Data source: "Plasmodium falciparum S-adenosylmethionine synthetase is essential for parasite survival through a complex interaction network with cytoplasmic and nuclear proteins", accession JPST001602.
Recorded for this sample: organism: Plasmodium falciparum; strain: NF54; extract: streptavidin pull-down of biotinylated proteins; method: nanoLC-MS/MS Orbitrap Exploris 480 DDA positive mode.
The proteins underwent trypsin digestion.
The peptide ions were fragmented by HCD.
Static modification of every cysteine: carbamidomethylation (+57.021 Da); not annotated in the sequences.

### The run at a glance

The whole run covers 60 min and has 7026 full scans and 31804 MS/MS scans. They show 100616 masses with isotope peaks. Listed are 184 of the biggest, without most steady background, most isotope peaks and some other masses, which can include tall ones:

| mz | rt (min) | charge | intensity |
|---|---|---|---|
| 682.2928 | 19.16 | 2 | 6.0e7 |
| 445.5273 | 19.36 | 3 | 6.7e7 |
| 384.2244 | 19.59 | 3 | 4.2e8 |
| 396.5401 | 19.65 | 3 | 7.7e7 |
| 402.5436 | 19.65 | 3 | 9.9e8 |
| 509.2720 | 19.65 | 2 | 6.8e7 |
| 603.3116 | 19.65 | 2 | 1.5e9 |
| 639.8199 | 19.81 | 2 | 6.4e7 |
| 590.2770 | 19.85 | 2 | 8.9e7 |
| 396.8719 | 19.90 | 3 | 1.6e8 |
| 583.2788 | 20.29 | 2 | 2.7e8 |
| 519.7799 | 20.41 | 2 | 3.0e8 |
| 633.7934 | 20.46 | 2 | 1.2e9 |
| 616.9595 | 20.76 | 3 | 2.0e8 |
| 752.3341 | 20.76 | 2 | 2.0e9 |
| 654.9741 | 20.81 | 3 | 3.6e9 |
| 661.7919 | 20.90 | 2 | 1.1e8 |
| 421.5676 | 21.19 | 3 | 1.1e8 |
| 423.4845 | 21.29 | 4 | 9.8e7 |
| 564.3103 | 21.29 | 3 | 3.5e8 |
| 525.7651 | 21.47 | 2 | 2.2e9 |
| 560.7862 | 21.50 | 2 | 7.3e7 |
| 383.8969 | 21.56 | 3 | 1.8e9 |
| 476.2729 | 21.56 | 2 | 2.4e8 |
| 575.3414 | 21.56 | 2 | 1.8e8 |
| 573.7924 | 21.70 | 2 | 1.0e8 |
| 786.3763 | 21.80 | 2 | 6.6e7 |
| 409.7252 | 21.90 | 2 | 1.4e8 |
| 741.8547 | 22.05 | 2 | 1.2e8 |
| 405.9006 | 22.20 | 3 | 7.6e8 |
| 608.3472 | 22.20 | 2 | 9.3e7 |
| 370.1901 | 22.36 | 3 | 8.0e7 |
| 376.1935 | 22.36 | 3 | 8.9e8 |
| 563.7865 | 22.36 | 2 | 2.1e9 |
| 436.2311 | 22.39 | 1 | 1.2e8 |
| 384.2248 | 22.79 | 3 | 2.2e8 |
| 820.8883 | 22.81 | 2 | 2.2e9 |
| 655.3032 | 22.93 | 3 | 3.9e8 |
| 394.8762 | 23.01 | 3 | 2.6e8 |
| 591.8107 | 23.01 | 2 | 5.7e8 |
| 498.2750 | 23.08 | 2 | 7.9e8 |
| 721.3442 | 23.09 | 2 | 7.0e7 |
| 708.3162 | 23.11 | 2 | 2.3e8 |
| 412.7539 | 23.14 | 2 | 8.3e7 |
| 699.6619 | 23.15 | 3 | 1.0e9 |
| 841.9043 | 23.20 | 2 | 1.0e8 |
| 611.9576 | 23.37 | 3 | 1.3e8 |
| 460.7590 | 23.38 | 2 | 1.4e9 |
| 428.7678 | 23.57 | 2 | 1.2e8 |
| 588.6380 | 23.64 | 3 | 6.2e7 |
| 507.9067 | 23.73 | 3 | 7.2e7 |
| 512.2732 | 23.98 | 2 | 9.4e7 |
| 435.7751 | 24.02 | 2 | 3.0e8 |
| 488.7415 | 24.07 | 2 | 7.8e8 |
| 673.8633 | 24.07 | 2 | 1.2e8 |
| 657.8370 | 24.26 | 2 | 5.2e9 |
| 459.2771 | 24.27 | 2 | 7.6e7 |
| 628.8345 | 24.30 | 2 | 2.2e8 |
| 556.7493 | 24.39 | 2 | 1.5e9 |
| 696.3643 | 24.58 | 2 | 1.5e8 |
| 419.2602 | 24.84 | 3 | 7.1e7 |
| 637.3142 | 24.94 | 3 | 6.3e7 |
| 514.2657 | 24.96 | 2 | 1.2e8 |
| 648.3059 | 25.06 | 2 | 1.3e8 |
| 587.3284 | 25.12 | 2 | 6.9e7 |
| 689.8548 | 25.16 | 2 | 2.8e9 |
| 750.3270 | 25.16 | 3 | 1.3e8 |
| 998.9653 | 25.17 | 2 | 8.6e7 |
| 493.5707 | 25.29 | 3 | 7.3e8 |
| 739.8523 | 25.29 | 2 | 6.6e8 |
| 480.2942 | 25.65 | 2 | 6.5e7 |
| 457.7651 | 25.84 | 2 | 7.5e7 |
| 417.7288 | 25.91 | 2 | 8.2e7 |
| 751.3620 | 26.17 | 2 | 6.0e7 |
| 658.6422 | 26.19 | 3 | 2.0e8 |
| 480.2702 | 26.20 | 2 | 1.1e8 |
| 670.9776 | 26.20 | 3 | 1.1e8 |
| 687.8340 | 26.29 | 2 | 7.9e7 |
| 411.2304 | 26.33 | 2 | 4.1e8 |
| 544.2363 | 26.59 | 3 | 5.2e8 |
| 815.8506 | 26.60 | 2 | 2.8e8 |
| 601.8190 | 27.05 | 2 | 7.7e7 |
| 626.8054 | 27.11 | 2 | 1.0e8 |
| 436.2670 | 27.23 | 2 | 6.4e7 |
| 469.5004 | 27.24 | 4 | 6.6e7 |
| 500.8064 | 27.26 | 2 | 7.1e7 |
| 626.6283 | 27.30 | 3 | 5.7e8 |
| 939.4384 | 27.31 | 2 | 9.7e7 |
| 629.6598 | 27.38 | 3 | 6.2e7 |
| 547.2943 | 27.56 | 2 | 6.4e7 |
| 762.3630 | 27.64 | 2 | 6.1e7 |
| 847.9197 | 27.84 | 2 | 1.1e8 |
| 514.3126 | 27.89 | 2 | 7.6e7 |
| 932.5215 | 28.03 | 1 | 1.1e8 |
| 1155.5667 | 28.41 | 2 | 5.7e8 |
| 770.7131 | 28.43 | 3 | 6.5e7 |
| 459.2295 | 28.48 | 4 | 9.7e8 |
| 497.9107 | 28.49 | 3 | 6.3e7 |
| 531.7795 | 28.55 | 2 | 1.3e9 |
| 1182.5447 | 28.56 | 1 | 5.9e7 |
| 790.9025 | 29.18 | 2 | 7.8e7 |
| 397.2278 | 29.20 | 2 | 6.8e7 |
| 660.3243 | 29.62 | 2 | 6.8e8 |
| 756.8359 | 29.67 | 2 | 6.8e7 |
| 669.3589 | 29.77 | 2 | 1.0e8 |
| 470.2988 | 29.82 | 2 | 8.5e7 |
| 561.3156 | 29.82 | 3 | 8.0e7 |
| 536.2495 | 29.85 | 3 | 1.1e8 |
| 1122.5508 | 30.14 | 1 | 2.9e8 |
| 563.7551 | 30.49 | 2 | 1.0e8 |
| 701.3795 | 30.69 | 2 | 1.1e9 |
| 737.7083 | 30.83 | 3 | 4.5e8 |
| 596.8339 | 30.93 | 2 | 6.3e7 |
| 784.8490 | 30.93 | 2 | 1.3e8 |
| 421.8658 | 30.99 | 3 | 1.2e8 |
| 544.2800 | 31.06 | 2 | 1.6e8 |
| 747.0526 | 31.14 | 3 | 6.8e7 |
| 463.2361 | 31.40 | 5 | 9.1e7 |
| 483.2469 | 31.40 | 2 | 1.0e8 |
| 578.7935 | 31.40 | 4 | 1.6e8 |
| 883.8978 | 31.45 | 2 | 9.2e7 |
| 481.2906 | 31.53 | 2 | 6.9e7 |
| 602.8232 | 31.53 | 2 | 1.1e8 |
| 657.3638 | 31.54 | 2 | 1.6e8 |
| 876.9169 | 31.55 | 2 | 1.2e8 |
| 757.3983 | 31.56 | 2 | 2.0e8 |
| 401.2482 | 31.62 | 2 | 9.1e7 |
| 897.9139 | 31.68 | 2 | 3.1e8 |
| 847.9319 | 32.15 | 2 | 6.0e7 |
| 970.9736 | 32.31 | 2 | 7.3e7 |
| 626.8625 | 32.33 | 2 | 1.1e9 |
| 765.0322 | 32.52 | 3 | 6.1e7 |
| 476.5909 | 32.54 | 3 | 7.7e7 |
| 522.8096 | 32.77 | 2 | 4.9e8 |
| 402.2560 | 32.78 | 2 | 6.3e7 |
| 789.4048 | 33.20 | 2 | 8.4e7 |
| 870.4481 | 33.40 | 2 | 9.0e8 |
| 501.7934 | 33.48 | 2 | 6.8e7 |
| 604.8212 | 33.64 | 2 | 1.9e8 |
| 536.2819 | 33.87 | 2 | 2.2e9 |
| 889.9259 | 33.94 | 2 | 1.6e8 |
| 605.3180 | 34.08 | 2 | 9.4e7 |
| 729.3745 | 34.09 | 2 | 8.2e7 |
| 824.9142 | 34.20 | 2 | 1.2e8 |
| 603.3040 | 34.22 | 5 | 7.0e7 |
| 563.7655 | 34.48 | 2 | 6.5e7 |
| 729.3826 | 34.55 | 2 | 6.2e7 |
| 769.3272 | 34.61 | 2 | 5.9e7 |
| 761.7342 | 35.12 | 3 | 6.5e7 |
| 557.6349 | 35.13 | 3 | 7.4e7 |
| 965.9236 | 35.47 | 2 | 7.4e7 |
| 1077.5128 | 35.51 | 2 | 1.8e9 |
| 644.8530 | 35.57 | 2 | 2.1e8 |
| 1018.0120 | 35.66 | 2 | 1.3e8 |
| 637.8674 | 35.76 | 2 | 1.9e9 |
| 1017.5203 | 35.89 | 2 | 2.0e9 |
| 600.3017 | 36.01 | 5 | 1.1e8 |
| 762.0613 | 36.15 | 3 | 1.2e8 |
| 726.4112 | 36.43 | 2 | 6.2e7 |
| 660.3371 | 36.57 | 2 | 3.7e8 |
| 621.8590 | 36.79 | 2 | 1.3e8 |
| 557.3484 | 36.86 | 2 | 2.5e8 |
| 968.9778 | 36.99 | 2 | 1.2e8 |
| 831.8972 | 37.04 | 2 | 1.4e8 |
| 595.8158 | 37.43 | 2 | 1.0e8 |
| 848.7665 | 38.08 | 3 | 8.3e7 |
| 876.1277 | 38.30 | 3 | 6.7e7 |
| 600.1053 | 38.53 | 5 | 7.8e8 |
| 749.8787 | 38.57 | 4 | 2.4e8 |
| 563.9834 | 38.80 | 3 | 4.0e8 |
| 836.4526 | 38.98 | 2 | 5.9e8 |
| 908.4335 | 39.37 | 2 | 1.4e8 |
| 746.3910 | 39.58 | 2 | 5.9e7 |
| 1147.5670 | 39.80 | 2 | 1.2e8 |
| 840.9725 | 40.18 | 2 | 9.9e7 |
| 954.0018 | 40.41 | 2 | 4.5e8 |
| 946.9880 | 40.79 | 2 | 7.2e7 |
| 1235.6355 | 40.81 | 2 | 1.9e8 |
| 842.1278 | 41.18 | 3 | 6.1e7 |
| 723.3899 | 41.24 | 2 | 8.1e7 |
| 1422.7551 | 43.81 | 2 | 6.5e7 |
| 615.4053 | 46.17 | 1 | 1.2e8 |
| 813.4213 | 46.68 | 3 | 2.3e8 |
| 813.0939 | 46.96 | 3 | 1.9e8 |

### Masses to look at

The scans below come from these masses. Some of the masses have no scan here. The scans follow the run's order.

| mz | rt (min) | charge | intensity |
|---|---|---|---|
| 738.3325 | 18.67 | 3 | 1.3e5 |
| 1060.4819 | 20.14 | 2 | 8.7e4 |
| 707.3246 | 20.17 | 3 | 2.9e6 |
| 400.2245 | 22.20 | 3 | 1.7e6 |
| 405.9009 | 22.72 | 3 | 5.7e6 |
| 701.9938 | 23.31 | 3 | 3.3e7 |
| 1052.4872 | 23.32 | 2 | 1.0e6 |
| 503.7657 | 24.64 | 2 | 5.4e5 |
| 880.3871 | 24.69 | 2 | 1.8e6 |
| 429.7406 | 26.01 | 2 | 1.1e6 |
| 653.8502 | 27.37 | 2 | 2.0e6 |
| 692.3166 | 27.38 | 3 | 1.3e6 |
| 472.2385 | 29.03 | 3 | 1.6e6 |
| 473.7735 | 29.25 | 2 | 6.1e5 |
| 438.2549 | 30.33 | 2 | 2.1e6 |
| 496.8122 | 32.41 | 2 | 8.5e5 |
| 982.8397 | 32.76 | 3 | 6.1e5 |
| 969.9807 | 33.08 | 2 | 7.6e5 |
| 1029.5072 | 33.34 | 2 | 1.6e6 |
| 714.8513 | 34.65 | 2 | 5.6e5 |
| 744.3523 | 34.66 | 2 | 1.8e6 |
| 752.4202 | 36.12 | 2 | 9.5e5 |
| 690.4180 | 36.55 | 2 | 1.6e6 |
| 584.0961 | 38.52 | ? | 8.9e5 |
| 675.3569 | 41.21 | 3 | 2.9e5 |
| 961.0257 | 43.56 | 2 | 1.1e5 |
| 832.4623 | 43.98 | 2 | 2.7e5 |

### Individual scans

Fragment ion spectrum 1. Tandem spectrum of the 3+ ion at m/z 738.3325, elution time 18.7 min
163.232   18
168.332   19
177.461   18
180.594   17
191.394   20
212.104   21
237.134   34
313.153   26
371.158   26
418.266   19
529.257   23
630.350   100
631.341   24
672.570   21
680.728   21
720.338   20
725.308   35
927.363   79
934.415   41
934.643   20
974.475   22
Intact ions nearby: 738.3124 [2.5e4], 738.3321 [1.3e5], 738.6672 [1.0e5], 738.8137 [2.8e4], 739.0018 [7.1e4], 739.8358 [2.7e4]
Rank 1: VHNENMSDPNTNTEPDASLK
ID confidence: 0.90
Not ruled out: n/a
Matched peaks:
y4 418.27
y6 630.35
y9 974.48
b2 237.13
b6 725.31
b8 927.36
y10-H2O 2+ 529.26
int. PN 212.10
int. PNT 313.15
int. PDAS 371.16

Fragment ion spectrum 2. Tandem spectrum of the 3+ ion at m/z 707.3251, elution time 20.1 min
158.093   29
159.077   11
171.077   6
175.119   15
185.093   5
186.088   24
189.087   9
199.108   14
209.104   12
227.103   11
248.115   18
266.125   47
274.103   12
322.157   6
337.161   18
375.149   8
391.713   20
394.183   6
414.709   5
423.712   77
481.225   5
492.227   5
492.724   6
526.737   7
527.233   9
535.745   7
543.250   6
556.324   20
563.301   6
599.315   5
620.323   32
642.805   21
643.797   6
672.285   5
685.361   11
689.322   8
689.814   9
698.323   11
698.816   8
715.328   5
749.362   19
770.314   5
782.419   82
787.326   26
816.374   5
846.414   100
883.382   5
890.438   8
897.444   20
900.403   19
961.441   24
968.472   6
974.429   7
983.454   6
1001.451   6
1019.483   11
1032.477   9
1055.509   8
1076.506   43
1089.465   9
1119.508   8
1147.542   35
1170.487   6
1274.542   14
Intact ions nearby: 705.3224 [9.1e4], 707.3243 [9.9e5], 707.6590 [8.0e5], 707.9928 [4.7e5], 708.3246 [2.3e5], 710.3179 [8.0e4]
Rank 1: NADNKEDLTSADPEGQIM[+15.9949]R
ID confidence: 0.99
Not ruled out: n/a
Matched peaks:
y1 175.12
y2 322.16
y4 563.30
y5 620.32
y6 749.36
y7 846.41
y7 2+ 423.71
y8 961.44
y8 2+ 481.23
y9 1032.48
y10 1119.51
b2 186.09
b5 543.25
b6 672.29
b7 787.33
b8 900.40
b9 1001.45
b12 1274.54
y5-CH4SO 556.32
y6-CH4SO 685.36
y7-CH4SO 782.42
y7-CH4SO 2+ 391.71
y7-H2O 2+ 414.71
y8-CH4SO 897.44
y10-CH4SO 1055.51
b8-NH3 883.38
b9-H2O 983.45
b9-H2O 2+ 492.23
b9-NH3 2+ 492.72
b10-H2O 2+ 535.75
a2 158.09
int. SA 159.08
int. TS-H2O 171.08
int. TS 189.09
int. PE-CO 199.11
int. PE 227.10
int. SAD 274.10
int. TSAD 375.15

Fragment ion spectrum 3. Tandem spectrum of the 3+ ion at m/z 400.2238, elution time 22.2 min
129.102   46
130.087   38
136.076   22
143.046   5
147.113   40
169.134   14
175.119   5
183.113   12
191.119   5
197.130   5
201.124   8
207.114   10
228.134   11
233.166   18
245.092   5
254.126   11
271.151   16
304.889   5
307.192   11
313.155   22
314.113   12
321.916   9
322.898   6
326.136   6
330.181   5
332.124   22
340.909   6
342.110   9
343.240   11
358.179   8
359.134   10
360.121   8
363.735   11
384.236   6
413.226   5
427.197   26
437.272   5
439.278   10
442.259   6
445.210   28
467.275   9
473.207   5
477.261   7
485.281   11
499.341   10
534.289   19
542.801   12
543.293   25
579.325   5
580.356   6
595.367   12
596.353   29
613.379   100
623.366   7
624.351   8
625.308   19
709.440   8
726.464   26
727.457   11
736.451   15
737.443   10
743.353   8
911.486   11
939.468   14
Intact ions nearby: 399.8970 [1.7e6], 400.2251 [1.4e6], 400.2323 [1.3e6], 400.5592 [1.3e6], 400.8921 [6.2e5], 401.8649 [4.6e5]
Rank 1: LDN[-17.0265]FINRPVK
ID confidence: 0.75
Not ruled out: n/a
Matched peaks:
y1 147.11
y3 343.24
y4 499.34
y5 613.38
y5 2+ 307.19
y6 726.46
y6 2+ 363.74
y7 2+ 437.27
y9 2+ 543.29
b3 326.14
b4 473.21
y1-H2O 129.10
y1-NH3 130.09
y5-NH3 596.35
y6-NH3 709.44
y8-NH3 2+ 477.26
y9-H2O 2+ 534.29
a2 201.12
a4 445.21
int. N[-17.0265]FI 358.18
int. DN[-17.0265]F 360.12
int. INR 384.24
int. NRPV 467.28

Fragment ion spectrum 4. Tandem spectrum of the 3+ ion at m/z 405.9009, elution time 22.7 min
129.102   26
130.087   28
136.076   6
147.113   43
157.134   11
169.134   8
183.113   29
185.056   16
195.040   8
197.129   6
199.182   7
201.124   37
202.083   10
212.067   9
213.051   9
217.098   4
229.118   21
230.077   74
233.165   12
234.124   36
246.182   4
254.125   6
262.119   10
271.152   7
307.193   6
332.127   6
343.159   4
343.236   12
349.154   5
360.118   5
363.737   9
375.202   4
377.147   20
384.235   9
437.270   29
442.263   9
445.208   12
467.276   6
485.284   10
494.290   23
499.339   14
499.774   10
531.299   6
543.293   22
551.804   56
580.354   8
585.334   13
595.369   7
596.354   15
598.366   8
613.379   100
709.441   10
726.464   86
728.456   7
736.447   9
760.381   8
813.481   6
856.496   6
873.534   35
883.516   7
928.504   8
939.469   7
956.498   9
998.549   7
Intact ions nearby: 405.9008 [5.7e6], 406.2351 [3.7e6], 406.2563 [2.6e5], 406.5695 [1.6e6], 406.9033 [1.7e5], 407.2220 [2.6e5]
Rank 1: LDNFINRPVK
ID confidence: 0.99
Not ruled out: n/a
Matched peaks:
y1 147.11
y2 246.18
y3 343.24
y4 499.34
y5 613.38
y5 2+ 307.19
y6 726.46
y6 2+ 363.74
y7 873.53
y7 2+ 437.27
y8 2+ 494.29
y9 2+ 551.80
b2 229.12
b3 343.16
y1-H2O 129.10
y1-NH3 130.09
y5-NH3 596.35
y6-NH3 709.44
y7-NH3 856.50
y9-NH3 2+ 543.29
a2 201.12
int. PV-CO 169.13
int. PV 197.13
int. DN-CO 202.08
int. DN 230.08
int. NF-CO 234.12
int. NF 262.12
int. NR 271.15
int. NFI 375.20
int. DNF 377.15
int. INR 384.24
int. NRPV 467.28

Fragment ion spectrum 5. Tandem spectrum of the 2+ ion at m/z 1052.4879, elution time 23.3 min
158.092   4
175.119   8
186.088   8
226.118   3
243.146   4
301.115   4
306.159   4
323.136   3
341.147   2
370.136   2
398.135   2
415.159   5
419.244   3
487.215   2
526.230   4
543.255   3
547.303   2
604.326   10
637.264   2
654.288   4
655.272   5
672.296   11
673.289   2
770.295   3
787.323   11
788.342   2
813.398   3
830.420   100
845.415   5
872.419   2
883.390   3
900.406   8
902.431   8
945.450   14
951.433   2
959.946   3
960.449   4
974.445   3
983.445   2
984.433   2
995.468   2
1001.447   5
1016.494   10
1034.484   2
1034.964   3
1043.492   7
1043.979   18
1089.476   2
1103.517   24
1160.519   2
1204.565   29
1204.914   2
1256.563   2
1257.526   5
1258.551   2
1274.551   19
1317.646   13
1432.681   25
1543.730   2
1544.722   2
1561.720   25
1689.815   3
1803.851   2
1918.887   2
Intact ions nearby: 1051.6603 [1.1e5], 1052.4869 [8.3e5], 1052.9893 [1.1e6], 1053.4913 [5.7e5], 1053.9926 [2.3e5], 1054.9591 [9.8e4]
Against scan 2, this peptide measures about 15.99 Da lighter. The peaks in common include scan 2's b2, b5, b6, b7, b8, b9, b12 and y1. Shifted by that mass: that scan's y2 to 306.16, y4 to 547.30, y5 to 604.33, y7 to 830.42, y8 to 945.45.
Rank 1: NADNKEDLTSADPEGQIMR
ID confidence: 0.99
Not ruled out: n/a
Matched peaks:
y1 175.12
y2 306.16
y3 419.24
y4 547.30
y5 604.33
y7 830.42
y8 945.45
y9 1016.49
y10 1103.52
y11 1204.57
y12 1317.65
y13 1432.68
y14 1561.72
y15 1689.82
y15 2+ 845.42
y16 1803.85
y16 2+ 902.43
y17 1918.89
y17 2+ 959.95
y18 2+ 995.47
b2 186.09
b3 301.12
b4 415.16
b5 543.26
b6 672.30
b7 787.32
b8 900.41
b9 1001.45
b12 1274.55
y7-NH3 813.40
y17-NH3 2+ 951.43
b4-NH3 398.14
b5-NH3 526.23
b6-H2O 654.29
b6-NH3 655.27
b7-NH3 770.30
b8-NH3 883.39
b9-H2O 983.45
b9-NH3 984.43
b12-NH3 1257.53
a2 158.09
p-NH3 2+ 1043.98
int. NK 243.15
int. DNKE 487.22
y17 2+ iso1 960.45

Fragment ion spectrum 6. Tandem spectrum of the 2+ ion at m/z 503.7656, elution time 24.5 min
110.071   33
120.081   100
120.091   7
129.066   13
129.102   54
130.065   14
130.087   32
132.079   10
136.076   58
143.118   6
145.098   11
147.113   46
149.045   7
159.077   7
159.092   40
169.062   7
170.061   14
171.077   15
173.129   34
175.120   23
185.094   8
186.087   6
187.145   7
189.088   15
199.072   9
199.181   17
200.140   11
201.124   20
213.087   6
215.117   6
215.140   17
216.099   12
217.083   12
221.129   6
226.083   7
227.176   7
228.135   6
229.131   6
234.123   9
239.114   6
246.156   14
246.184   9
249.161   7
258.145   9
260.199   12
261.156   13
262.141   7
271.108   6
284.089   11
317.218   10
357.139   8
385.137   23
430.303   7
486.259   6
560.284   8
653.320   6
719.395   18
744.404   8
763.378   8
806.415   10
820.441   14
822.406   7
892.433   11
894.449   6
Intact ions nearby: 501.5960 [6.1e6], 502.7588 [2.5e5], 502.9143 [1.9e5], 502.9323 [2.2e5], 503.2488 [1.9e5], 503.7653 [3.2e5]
Rank 1: WTSSDIGIK
ID confidence: 0.95
Not ruled out: n/a
Matched peaks:
y1 147.11
y2 260.20
y3 317.22
y4 430.30
y7 719.40
y8 820.44
y1-H2O 129.10
y1-NH3 130.09
immonium W 159.09

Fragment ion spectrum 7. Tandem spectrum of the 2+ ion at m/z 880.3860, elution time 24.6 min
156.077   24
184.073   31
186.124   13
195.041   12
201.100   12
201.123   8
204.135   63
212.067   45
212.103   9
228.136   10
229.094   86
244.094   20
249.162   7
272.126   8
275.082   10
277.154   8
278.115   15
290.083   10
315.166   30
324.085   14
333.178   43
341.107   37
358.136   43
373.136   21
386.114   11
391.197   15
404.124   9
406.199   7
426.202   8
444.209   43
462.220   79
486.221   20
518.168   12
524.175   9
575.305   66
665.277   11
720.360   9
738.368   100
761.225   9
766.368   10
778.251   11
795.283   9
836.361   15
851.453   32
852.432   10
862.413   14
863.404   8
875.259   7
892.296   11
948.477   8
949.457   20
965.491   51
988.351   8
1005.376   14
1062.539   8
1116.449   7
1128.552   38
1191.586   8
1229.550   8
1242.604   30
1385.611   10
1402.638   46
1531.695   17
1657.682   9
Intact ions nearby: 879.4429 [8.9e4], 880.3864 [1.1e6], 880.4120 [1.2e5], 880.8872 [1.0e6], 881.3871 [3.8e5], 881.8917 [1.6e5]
Rank 1: NNECNYNIYIEEGK
ID confidence: 0.99
Not ruled out: n/a
Matched peaks:
y2 204.14
y3 333.18
y4 462.22
y5 575.31
y6 738.37
y7 851.45
y8 965.49
y9 1128.55
y10 1242.60
y11 1402.64
b2 229.09
b3 358.14
b4 518.17
y2-H2O 186.12
y3-H2O 315.17
y4-H2O 444.21
y6-H2O 720.36
y8-NH3 948.48
y11-NH3 1385.61
b2-NH3 212.07
b3-NH3 341.11
b6-NH3 778.25
b7-NH3 892.30
b8-NH3 1005.38
a2 201.10
int. NI 228.14
int. NE 244.09
int. IY-CO 249.16
int. CN 275.08
int. IY 277.15
int. NY 278.12
int. EC 290.08
int. NEC-H2O 386.11
int. YNI 391.20
int. NEC 404.12
int. YIE 406.20

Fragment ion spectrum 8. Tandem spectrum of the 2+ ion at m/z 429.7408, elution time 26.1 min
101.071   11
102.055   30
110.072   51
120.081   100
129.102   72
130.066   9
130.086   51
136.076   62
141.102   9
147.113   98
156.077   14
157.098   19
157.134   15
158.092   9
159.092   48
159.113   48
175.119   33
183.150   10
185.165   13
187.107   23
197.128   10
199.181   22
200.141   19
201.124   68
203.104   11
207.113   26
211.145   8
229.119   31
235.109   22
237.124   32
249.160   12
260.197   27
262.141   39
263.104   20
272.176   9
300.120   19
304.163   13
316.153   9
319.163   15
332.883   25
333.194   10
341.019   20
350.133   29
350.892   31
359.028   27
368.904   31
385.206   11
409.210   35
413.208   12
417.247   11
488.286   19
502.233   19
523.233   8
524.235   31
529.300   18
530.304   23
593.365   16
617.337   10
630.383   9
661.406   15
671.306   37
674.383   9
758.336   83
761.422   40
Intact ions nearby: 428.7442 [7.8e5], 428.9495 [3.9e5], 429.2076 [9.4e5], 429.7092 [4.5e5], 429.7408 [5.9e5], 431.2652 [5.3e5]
Rank 1: PSDIWIK
ID confidence: 0.85
Not ruled out: n/a
Matched peaks:
y1 147.11
y2 260.20
y5 674.38
y6 761.42
b3 300.12
b4 413.21
y1-H2O 129.10
y1-NH3 130.09
a2 157.10
a4 385.21
immonium W 159.09
Apparently also in the isolation window: VSFDFDK (2+), giving b2 187.11, y2 262.14, y3 409.21, y4 524.24, y5 671.31, y6 758.34

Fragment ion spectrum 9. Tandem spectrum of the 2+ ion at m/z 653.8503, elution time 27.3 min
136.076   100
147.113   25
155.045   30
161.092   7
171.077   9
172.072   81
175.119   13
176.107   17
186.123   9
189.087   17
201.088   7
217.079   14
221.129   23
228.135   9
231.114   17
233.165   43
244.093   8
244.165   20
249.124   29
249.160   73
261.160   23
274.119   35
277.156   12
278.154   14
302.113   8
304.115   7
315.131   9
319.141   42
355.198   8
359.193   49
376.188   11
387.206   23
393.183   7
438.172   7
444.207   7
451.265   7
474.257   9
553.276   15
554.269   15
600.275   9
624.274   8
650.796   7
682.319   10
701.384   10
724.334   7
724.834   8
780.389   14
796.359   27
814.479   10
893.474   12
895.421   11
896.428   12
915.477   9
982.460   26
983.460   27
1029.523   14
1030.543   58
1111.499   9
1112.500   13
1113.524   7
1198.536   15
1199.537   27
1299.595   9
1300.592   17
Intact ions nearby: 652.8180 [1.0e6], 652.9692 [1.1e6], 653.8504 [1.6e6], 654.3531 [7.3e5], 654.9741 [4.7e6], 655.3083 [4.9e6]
Rank 1: YISEINITEPK
ID confidence: 0.99
Not ruled out: n/a
Matched peaks:
y1 147.11
y2 244.17
y4 474.26
y6 701.38
y9 1030.54
b2 277.16
y3-H2O 355.20
a2 249.16
int. SEIN 444.21
immonium Y 136.08

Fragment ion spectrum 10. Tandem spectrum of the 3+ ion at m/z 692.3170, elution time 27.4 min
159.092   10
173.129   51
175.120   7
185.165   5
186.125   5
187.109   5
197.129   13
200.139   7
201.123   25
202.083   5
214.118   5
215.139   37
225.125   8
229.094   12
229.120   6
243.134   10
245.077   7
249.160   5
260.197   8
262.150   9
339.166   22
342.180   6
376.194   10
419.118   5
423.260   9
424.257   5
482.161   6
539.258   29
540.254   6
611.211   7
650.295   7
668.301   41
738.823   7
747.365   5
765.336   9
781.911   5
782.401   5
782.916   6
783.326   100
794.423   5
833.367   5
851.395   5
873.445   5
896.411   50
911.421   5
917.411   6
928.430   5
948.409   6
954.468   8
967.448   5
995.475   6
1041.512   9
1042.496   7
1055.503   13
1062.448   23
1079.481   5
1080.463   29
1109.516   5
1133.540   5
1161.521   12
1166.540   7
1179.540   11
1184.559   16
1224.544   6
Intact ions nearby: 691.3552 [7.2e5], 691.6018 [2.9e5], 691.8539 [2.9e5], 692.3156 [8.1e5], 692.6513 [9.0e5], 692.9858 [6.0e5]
Rank 1: ELNLEHDN[+0.9840]NVLDEYNSR
ID confidence: 0.85
Not ruled out: ELNLEHDNN[+0.9840]VLDEYNSR, 0.15
These differ only in where the modification sits.
Matched peaks under the best match:
y1 175.12
y2 262.15
y3 376.19
y4 539.26
y5 668.30
y6 783.33
y7 896.41
y8 995.48
y9 1109.52
y10 1224.54
y12 2+ 738.82
b2 243.13
b7 851.40
b9 1080.46
b10 1179.54
y5-H2O 650.30
b2-H2O 225.13
b3-H2O 339.17
b8-H2O 948.41
b9-H2O 1062.45
b10-H2O 1161.52
a2 215.14
int. NV-CO 186.13
int. LD-CO 201.12
int. NS 202.08
int. NV 214.12
int. LD 229.12
int. DE 245.08
int. HDN[+0.9840]N 482.16

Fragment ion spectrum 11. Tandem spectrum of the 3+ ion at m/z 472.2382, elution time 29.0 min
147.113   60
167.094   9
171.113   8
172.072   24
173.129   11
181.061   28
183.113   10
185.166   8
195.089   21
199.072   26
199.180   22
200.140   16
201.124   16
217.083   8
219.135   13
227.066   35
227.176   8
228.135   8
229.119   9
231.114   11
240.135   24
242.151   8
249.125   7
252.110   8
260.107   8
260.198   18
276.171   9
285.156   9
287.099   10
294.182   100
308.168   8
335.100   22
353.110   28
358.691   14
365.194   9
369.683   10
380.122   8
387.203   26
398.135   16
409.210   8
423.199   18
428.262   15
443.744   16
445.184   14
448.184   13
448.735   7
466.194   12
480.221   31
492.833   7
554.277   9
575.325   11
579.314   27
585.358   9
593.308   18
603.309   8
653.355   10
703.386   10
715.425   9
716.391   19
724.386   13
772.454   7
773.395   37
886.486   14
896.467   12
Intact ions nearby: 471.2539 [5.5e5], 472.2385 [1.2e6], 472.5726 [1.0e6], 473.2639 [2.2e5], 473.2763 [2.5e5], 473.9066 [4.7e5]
Rank 1: LNDDAIFNDHIK
ID confidence: 0.60
Not ruled out: n/a
Matched peaks:
y1 147.11
y2 260.20
y6 773.40
y6 2+ 387.20
y7 886.49
y7 2+ 443.74
b2 228.14
a2 200.14

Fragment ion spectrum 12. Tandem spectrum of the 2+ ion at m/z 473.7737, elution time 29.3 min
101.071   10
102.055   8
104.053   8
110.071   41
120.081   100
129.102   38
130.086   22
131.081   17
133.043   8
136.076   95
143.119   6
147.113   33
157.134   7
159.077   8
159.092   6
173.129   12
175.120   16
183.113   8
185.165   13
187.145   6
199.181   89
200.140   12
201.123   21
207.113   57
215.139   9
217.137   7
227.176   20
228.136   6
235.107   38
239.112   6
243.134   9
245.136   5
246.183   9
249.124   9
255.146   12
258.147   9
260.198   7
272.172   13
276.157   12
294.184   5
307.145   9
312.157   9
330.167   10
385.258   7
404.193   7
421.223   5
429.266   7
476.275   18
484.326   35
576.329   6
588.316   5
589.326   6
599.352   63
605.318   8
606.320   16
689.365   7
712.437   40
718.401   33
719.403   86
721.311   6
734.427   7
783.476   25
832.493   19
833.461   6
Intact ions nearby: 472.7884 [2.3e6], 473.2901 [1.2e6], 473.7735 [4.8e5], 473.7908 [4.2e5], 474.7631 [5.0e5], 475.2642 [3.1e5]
Rank 1: YAIDVIPR
ID confidence: 0.99
Not ruled out: n/a
Matched peaks:
y1 175.12
y2 272.17
y3 385.26
y4 484.33
y5 599.35
y6 712.44
y7 783.48
b2 235.11
y2-NH3 255.15
a2 207.11
immonium Y 136.08

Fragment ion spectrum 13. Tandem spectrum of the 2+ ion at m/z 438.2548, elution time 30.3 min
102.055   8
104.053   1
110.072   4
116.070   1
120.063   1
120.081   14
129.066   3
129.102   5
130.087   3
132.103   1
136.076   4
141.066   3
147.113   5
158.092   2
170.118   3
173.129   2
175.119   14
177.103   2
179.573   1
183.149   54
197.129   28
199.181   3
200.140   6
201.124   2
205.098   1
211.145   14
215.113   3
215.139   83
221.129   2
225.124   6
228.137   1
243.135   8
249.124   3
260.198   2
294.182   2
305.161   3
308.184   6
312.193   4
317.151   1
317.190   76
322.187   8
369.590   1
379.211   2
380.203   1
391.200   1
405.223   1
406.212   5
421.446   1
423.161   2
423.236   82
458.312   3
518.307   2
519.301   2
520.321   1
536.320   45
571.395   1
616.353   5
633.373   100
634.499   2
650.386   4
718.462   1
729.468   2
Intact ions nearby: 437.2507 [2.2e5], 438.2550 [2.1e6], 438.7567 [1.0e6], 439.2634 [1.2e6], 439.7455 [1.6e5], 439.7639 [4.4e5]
Rank 1: ELPITFR
ID confidence: 0.99
Not ruled out: n/a
Matched peaks:
y1 175.12
y2 322.19
y3 423.24
y4 536.32
y5 633.37
y5 2+ 317.19
b2 243.14
y1-NH3 158.09
y2-NH3 305.16
y3-H2O 405.22
y3-NH3 406.21
y4-H2O 518.31
y5-NH3 616.35
y5-H2O 2+ 308.18
b2-H2O 225.12
a1 102.06
a2 215.14
a3 312.19
int. LP-CO 183.15
int. LP 211.15
int. TF-CO 221.13
int. TF 249.12
immonium F 120.08

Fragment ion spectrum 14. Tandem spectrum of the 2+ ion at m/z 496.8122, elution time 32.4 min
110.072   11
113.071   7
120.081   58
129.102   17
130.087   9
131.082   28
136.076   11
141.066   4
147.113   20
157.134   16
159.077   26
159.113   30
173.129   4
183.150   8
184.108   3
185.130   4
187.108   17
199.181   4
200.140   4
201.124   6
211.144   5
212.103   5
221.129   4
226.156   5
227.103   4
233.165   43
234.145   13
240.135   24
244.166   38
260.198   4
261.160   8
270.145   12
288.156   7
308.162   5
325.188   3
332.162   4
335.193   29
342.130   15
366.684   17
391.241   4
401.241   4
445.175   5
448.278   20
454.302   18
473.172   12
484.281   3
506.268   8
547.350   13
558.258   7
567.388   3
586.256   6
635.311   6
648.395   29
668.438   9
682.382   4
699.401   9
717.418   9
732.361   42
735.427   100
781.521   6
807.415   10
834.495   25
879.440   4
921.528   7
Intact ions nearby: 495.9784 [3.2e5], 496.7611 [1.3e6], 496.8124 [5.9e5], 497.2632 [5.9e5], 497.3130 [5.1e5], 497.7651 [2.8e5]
Rank 1: NPLTIPIPK
ID confidence: 0.90
Not ruled out: n/a
Matched peaks:
y1 147.11
y2 244.17
y4 454.30
y5 567.39
y6 668.44
y7 781.52
b2 212.10
b3 325.19
y1-H2O 129.10
y1-NH3 130.09
y2-H2O 226.16
b3-NH3 308.16
a2 184.11

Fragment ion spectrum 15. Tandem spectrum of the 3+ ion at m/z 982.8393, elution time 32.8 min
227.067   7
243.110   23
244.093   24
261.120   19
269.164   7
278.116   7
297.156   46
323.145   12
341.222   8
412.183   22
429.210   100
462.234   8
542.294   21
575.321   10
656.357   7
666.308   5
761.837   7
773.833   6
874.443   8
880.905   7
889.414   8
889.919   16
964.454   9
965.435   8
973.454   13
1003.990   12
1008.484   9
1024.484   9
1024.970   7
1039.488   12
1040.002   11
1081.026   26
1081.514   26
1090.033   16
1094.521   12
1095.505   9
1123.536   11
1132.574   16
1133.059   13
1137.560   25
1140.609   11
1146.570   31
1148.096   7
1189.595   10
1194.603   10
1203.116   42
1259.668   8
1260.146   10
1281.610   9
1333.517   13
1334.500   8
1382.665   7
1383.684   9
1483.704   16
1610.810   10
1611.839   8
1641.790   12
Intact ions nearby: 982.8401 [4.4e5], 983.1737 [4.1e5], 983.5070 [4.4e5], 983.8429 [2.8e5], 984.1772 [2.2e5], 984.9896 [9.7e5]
Rank 1: IINYAISEHVENAGVHSGDATLILPAQN
ID confidence: 0.90
Not ruled out: n/a
Matched peaks:
y2 261.12
y4 429.21
y5 542.29
b3 341.22
b5 575.32
b10 1140.61
b12 1383.68
b15 1610.81
b16 2+ 874.44
b19 2+ 1003.99
b20 2+ 1039.49
b21 2+ 1090.03
b22 2+ 1146.57
b23 2+ 1203.12
b24 2+ 1259.67
y2-H2O 243.11
y2-NH3 244.09
y4-NH3 412.18
b21-H2O 2+ 1081.03
b21-NH3 2+ 1081.51
b22-H2O 2+ 1137.56
b23-NH3 2+ 1194.60
int. NY 278.12
int. PAQ 297.16
int. INYA 462.23

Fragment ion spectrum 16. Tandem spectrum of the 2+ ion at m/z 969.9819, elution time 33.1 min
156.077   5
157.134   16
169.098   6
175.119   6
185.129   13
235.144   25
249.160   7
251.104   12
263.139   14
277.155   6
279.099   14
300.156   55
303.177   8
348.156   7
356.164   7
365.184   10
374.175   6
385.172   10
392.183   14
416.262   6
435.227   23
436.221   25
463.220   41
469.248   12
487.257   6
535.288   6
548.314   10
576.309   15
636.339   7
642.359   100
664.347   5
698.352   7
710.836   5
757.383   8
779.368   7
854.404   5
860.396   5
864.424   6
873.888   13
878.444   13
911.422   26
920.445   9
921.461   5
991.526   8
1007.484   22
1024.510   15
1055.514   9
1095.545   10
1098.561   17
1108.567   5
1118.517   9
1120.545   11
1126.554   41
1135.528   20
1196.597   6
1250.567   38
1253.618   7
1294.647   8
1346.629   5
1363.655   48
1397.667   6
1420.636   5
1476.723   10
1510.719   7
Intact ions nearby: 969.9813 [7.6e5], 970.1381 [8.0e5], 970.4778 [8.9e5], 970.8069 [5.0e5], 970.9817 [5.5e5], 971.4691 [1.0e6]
Rank 1: AIDYIIDQSYDPELGAR
ID confidence: 0.99
Not ruled out: n/a
Matched peaks:
y1 175.12
y3 303.18
y4 416.26
y6 642.36
y7 757.38
y8 920.45
y9 1007.48
y10 1135.53
y11 1250.57
y12 1363.66
y13 1476.72
b2 185.13
b3 300.16
b4 463.22
b5 576.31
y10-NH3 1118.52
y12-NH3 1346.63
a2 157.13
a4 435.23
int. YI-CO 249.16
int. SY 251.10
int. YI 277.16
int. DY 279.10
int. IDY 392.18

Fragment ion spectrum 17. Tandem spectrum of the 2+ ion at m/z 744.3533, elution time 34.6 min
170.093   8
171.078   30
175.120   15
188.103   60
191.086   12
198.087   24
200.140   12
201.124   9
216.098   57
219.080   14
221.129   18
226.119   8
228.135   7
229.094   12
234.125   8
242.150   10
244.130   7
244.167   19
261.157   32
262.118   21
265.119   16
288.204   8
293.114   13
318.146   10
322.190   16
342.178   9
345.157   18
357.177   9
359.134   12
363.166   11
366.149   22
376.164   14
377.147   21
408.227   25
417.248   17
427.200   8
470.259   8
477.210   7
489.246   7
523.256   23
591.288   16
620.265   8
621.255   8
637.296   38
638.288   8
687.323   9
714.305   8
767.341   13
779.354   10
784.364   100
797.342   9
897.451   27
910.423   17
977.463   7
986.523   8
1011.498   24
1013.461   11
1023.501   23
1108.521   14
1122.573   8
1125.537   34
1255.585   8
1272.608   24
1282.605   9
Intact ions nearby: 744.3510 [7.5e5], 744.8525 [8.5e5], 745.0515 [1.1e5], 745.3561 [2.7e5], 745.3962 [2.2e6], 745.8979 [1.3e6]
Rank 1: NTFNNIFNDFNK
ID confidence: 0.99
Not ruled out: n/a
Matched peaks:
y2 261.16
y3 408.23
y4 523.26
y5 637.30
y6 784.36
y7 897.45
y8 1011.50
y9 1125.54
y10 1272.61
y11 2+ 687.32
b2 216.10
b3 363.17
b4 477.21
y2-NH3 244.13
y5-NH3 620.27
y6-NH3 767.34
y9-NH3 1108.52
y10-NH3 1255.59
b2-H2O 198.09
b3-H2O 345.16
a2 188.10
int. NI-CO 200.14
int. NI 228.14
int. NN 229.09
int. FN-CO 234.13
int. FN 262.12
int. NNI 342.18
int. FNN 376.16
int. FND 377.15
int. FNNI 489.25

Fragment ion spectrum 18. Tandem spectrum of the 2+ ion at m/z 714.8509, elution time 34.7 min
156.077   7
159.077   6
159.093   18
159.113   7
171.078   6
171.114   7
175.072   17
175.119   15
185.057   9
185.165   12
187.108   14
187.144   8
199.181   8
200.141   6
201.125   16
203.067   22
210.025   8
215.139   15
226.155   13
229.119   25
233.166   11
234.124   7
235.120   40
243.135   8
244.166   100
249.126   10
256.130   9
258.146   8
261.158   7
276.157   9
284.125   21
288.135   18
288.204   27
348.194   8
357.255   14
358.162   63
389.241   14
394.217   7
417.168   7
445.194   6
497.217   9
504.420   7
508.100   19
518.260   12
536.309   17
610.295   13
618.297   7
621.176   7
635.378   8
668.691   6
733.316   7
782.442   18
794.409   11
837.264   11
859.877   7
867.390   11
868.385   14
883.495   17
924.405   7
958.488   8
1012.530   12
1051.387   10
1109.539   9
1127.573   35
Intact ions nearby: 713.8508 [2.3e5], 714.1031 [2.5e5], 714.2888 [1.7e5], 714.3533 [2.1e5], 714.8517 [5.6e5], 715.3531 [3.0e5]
Rank 1: DSVDETFVFIEK
ID confidence: 0.99
Not ruled out: n/a
Matched peaks:
y2 276.16
y3 389.24
y4 536.31
y5 635.38
y6 782.44
y7 883.50
y8 1012.53
y9 1127.57
b2 203.07
b4 417.17
y2-H2O 258.15
y9-H2O 1109.54
b2-H2O 185.06
b3-H2O 284.13
a2 175.07
int. TFV 348.19
int. VDET 445.19

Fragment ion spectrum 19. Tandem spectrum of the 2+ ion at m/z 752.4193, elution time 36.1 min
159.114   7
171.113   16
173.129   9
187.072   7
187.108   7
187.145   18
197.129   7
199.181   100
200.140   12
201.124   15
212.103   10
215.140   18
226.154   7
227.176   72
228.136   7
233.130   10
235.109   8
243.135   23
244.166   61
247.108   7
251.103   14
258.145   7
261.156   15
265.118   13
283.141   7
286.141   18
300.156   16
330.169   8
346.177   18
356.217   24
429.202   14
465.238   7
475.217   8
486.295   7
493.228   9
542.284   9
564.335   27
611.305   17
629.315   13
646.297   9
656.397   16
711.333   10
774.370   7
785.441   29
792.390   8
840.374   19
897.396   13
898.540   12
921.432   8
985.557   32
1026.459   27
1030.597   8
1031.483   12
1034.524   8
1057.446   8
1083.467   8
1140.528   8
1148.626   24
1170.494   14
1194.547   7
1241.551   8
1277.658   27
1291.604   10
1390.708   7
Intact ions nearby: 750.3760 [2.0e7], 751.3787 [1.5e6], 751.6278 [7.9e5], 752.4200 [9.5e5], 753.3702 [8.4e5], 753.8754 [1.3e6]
Rank 1: ILEYSIEGIEIPK
ID confidence: 0.99
Not ruled out: n/a
Matched peaks:
y2 244.17
y4 486.30
y6 656.40
y7 785.44
y8 898.54
y9 985.56
y10 1148.63
y11 1277.66
b2 227.18
b3 356.22
y2-H2O 226.15
a2 199.18
int. IEG 300.16
int. SIE 330.17
int. LEYS 493.23

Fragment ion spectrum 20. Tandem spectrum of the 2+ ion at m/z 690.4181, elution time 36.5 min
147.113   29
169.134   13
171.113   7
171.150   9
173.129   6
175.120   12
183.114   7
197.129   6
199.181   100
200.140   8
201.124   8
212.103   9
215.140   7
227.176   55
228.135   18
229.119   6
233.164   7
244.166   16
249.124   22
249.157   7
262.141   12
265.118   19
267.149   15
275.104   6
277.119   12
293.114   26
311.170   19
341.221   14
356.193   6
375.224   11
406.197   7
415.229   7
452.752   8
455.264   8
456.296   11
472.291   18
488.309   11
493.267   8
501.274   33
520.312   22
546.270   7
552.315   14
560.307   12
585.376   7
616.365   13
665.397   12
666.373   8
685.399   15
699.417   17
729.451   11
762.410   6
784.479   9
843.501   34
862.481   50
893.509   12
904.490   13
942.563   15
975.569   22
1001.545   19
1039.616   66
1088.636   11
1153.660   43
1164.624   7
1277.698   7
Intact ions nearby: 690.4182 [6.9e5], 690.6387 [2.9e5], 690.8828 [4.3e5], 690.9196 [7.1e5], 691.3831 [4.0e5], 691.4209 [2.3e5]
Rank 1: IINPVNLQILDK
ID confidence: 0.99
Not ruled out: n/a
Matched peaks:
y1 147.11
y2 262.14
y3 375.22
y4 488.31
y5 616.37
y6 729.45
y7 843.50
y8 942.56
y9 1039.62
y9 2+ 520.31
y10 1153.66
b2 227.18
b3 341.22
a2 199.18
int. PV-CO 169.13
int. PV 197.13
int. IN-CO 200.14
int. LD-CO 201.12
int. NP 212.10
int. IN 228.14
int. LD 229.12
int. NPV 311.17
int. NLQ 356.19
int. VNLQ 455.26
int. PVNLQ 552.32
int. PVNLQI 665.40

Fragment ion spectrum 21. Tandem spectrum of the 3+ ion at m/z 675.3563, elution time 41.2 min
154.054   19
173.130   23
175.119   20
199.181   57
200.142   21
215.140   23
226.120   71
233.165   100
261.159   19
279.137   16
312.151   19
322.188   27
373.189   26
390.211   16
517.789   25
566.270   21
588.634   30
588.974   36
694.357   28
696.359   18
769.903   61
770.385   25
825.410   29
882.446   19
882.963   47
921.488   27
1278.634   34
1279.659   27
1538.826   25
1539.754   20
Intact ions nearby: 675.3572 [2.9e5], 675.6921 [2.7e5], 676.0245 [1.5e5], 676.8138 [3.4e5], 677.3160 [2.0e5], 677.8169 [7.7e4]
Rank 1: FIPQFIEDLNLKDEFR
ID confidence: 0.99
Not ruled out: n/a
Matched peaks:
y1 175.12
y2 322.19
y3 2+ 226.12
y5 694.36
y7 921.49
y8 2+ 517.79
y10 1278.63
y11 2+ 696.36
y12 2+ 769.90
y14 2+ 882.45
y14 3+ 588.63
b2 261.16
y13-NH3 2+ 825.41
a2 233.17
int. PQF 373.19
y14 3+ iso1 588.97

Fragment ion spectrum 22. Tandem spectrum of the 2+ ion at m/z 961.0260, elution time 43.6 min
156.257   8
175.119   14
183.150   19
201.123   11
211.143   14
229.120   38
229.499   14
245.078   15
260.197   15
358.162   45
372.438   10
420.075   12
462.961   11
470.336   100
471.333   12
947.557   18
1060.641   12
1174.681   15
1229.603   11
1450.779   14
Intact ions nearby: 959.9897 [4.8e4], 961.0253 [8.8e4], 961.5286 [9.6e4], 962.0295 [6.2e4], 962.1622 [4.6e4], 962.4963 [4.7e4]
Rank 1: LDELEFNLNYSIPIIK
ID confidence: 0.99
Not ruled out: n/a
Matched peaks:
y2 260.20
y4 470.34
y8 947.56
y9 1060.64
y10 1174.68
y12 1450.78
b2 229.12
b3 358.16
a2 201.12
int. IP-CO 183.15
int. IP 211.14
int. DE 245.08

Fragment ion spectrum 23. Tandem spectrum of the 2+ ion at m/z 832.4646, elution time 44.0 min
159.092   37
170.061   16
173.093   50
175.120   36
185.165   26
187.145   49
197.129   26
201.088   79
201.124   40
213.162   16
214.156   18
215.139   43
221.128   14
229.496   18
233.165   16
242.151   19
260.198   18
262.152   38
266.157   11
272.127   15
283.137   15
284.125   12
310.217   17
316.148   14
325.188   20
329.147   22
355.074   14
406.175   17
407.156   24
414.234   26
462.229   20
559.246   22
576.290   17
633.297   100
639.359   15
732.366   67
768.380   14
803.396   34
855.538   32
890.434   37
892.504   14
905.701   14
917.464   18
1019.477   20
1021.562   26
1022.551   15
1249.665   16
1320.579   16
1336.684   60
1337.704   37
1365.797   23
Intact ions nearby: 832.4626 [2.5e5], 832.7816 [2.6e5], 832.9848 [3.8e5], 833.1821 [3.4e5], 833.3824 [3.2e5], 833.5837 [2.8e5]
Rank 1: LTISDIENIEYILK
ID confidence: 0.90
Not ruled out: n/a
Matched peaks:
y2 260.20
y7 892.50
y8 1021.56
y10 1249.67
y11 1336.68
b2 215.14
b2-H2O 197.13
b3-H2O 310.22
a2 187.15

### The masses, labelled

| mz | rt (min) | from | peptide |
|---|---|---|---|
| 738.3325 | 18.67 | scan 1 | VHNENMSDPNTNTEPDASLK |
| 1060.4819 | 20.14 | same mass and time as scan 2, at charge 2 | NADNKEDLTSADPEGQIM[+15.9949]R |
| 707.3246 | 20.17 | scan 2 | NADNKEDLTSADPEGQIM[+15.9949]R |
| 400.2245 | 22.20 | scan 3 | LDN[-17.0265]FINRPVK (uncertain) |
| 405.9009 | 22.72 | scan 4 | LDNFINRPVK |
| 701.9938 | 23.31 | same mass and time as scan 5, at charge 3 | NADNKEDLTSADPEGQIMR |
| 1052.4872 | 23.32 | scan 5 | NADNKEDLTSADPEGQIMR |
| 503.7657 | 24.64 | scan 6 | WTSSDIGIK |
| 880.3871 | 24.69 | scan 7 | NNECNYNIYIEEGK |
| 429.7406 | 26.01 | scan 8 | PSDIWIK |
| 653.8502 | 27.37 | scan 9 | YISEINITEPK |
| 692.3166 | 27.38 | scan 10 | ELNLEHDN[+0.9840]NVLDEYNSR (site uncertain) |
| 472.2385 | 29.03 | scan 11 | LNDDAIFNDHIK (uncertain) |
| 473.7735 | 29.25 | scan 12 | YAIDVIPR |
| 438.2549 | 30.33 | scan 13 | ELPITFR |
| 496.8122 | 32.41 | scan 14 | NPLTIPIPK |
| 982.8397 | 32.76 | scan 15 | IINYAISEHVENAGVHSGDATLILPAQN |
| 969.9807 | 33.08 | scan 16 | AIDYIIDQSYDPELGAR |
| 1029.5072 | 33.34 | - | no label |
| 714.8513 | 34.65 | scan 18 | DSVDETFVFIEK |
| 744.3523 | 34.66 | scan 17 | NTFNNIFNDFNK |
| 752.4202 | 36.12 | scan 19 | ILEYSIEGIEIPK |
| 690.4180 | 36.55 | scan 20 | IINPVNLQILDK |
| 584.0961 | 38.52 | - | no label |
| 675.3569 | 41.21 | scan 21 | FIPQFIEDLNLKDEFR |
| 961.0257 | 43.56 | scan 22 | LDELEFNLNYSIPIIK |
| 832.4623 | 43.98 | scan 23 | LTISDIENIEYILK |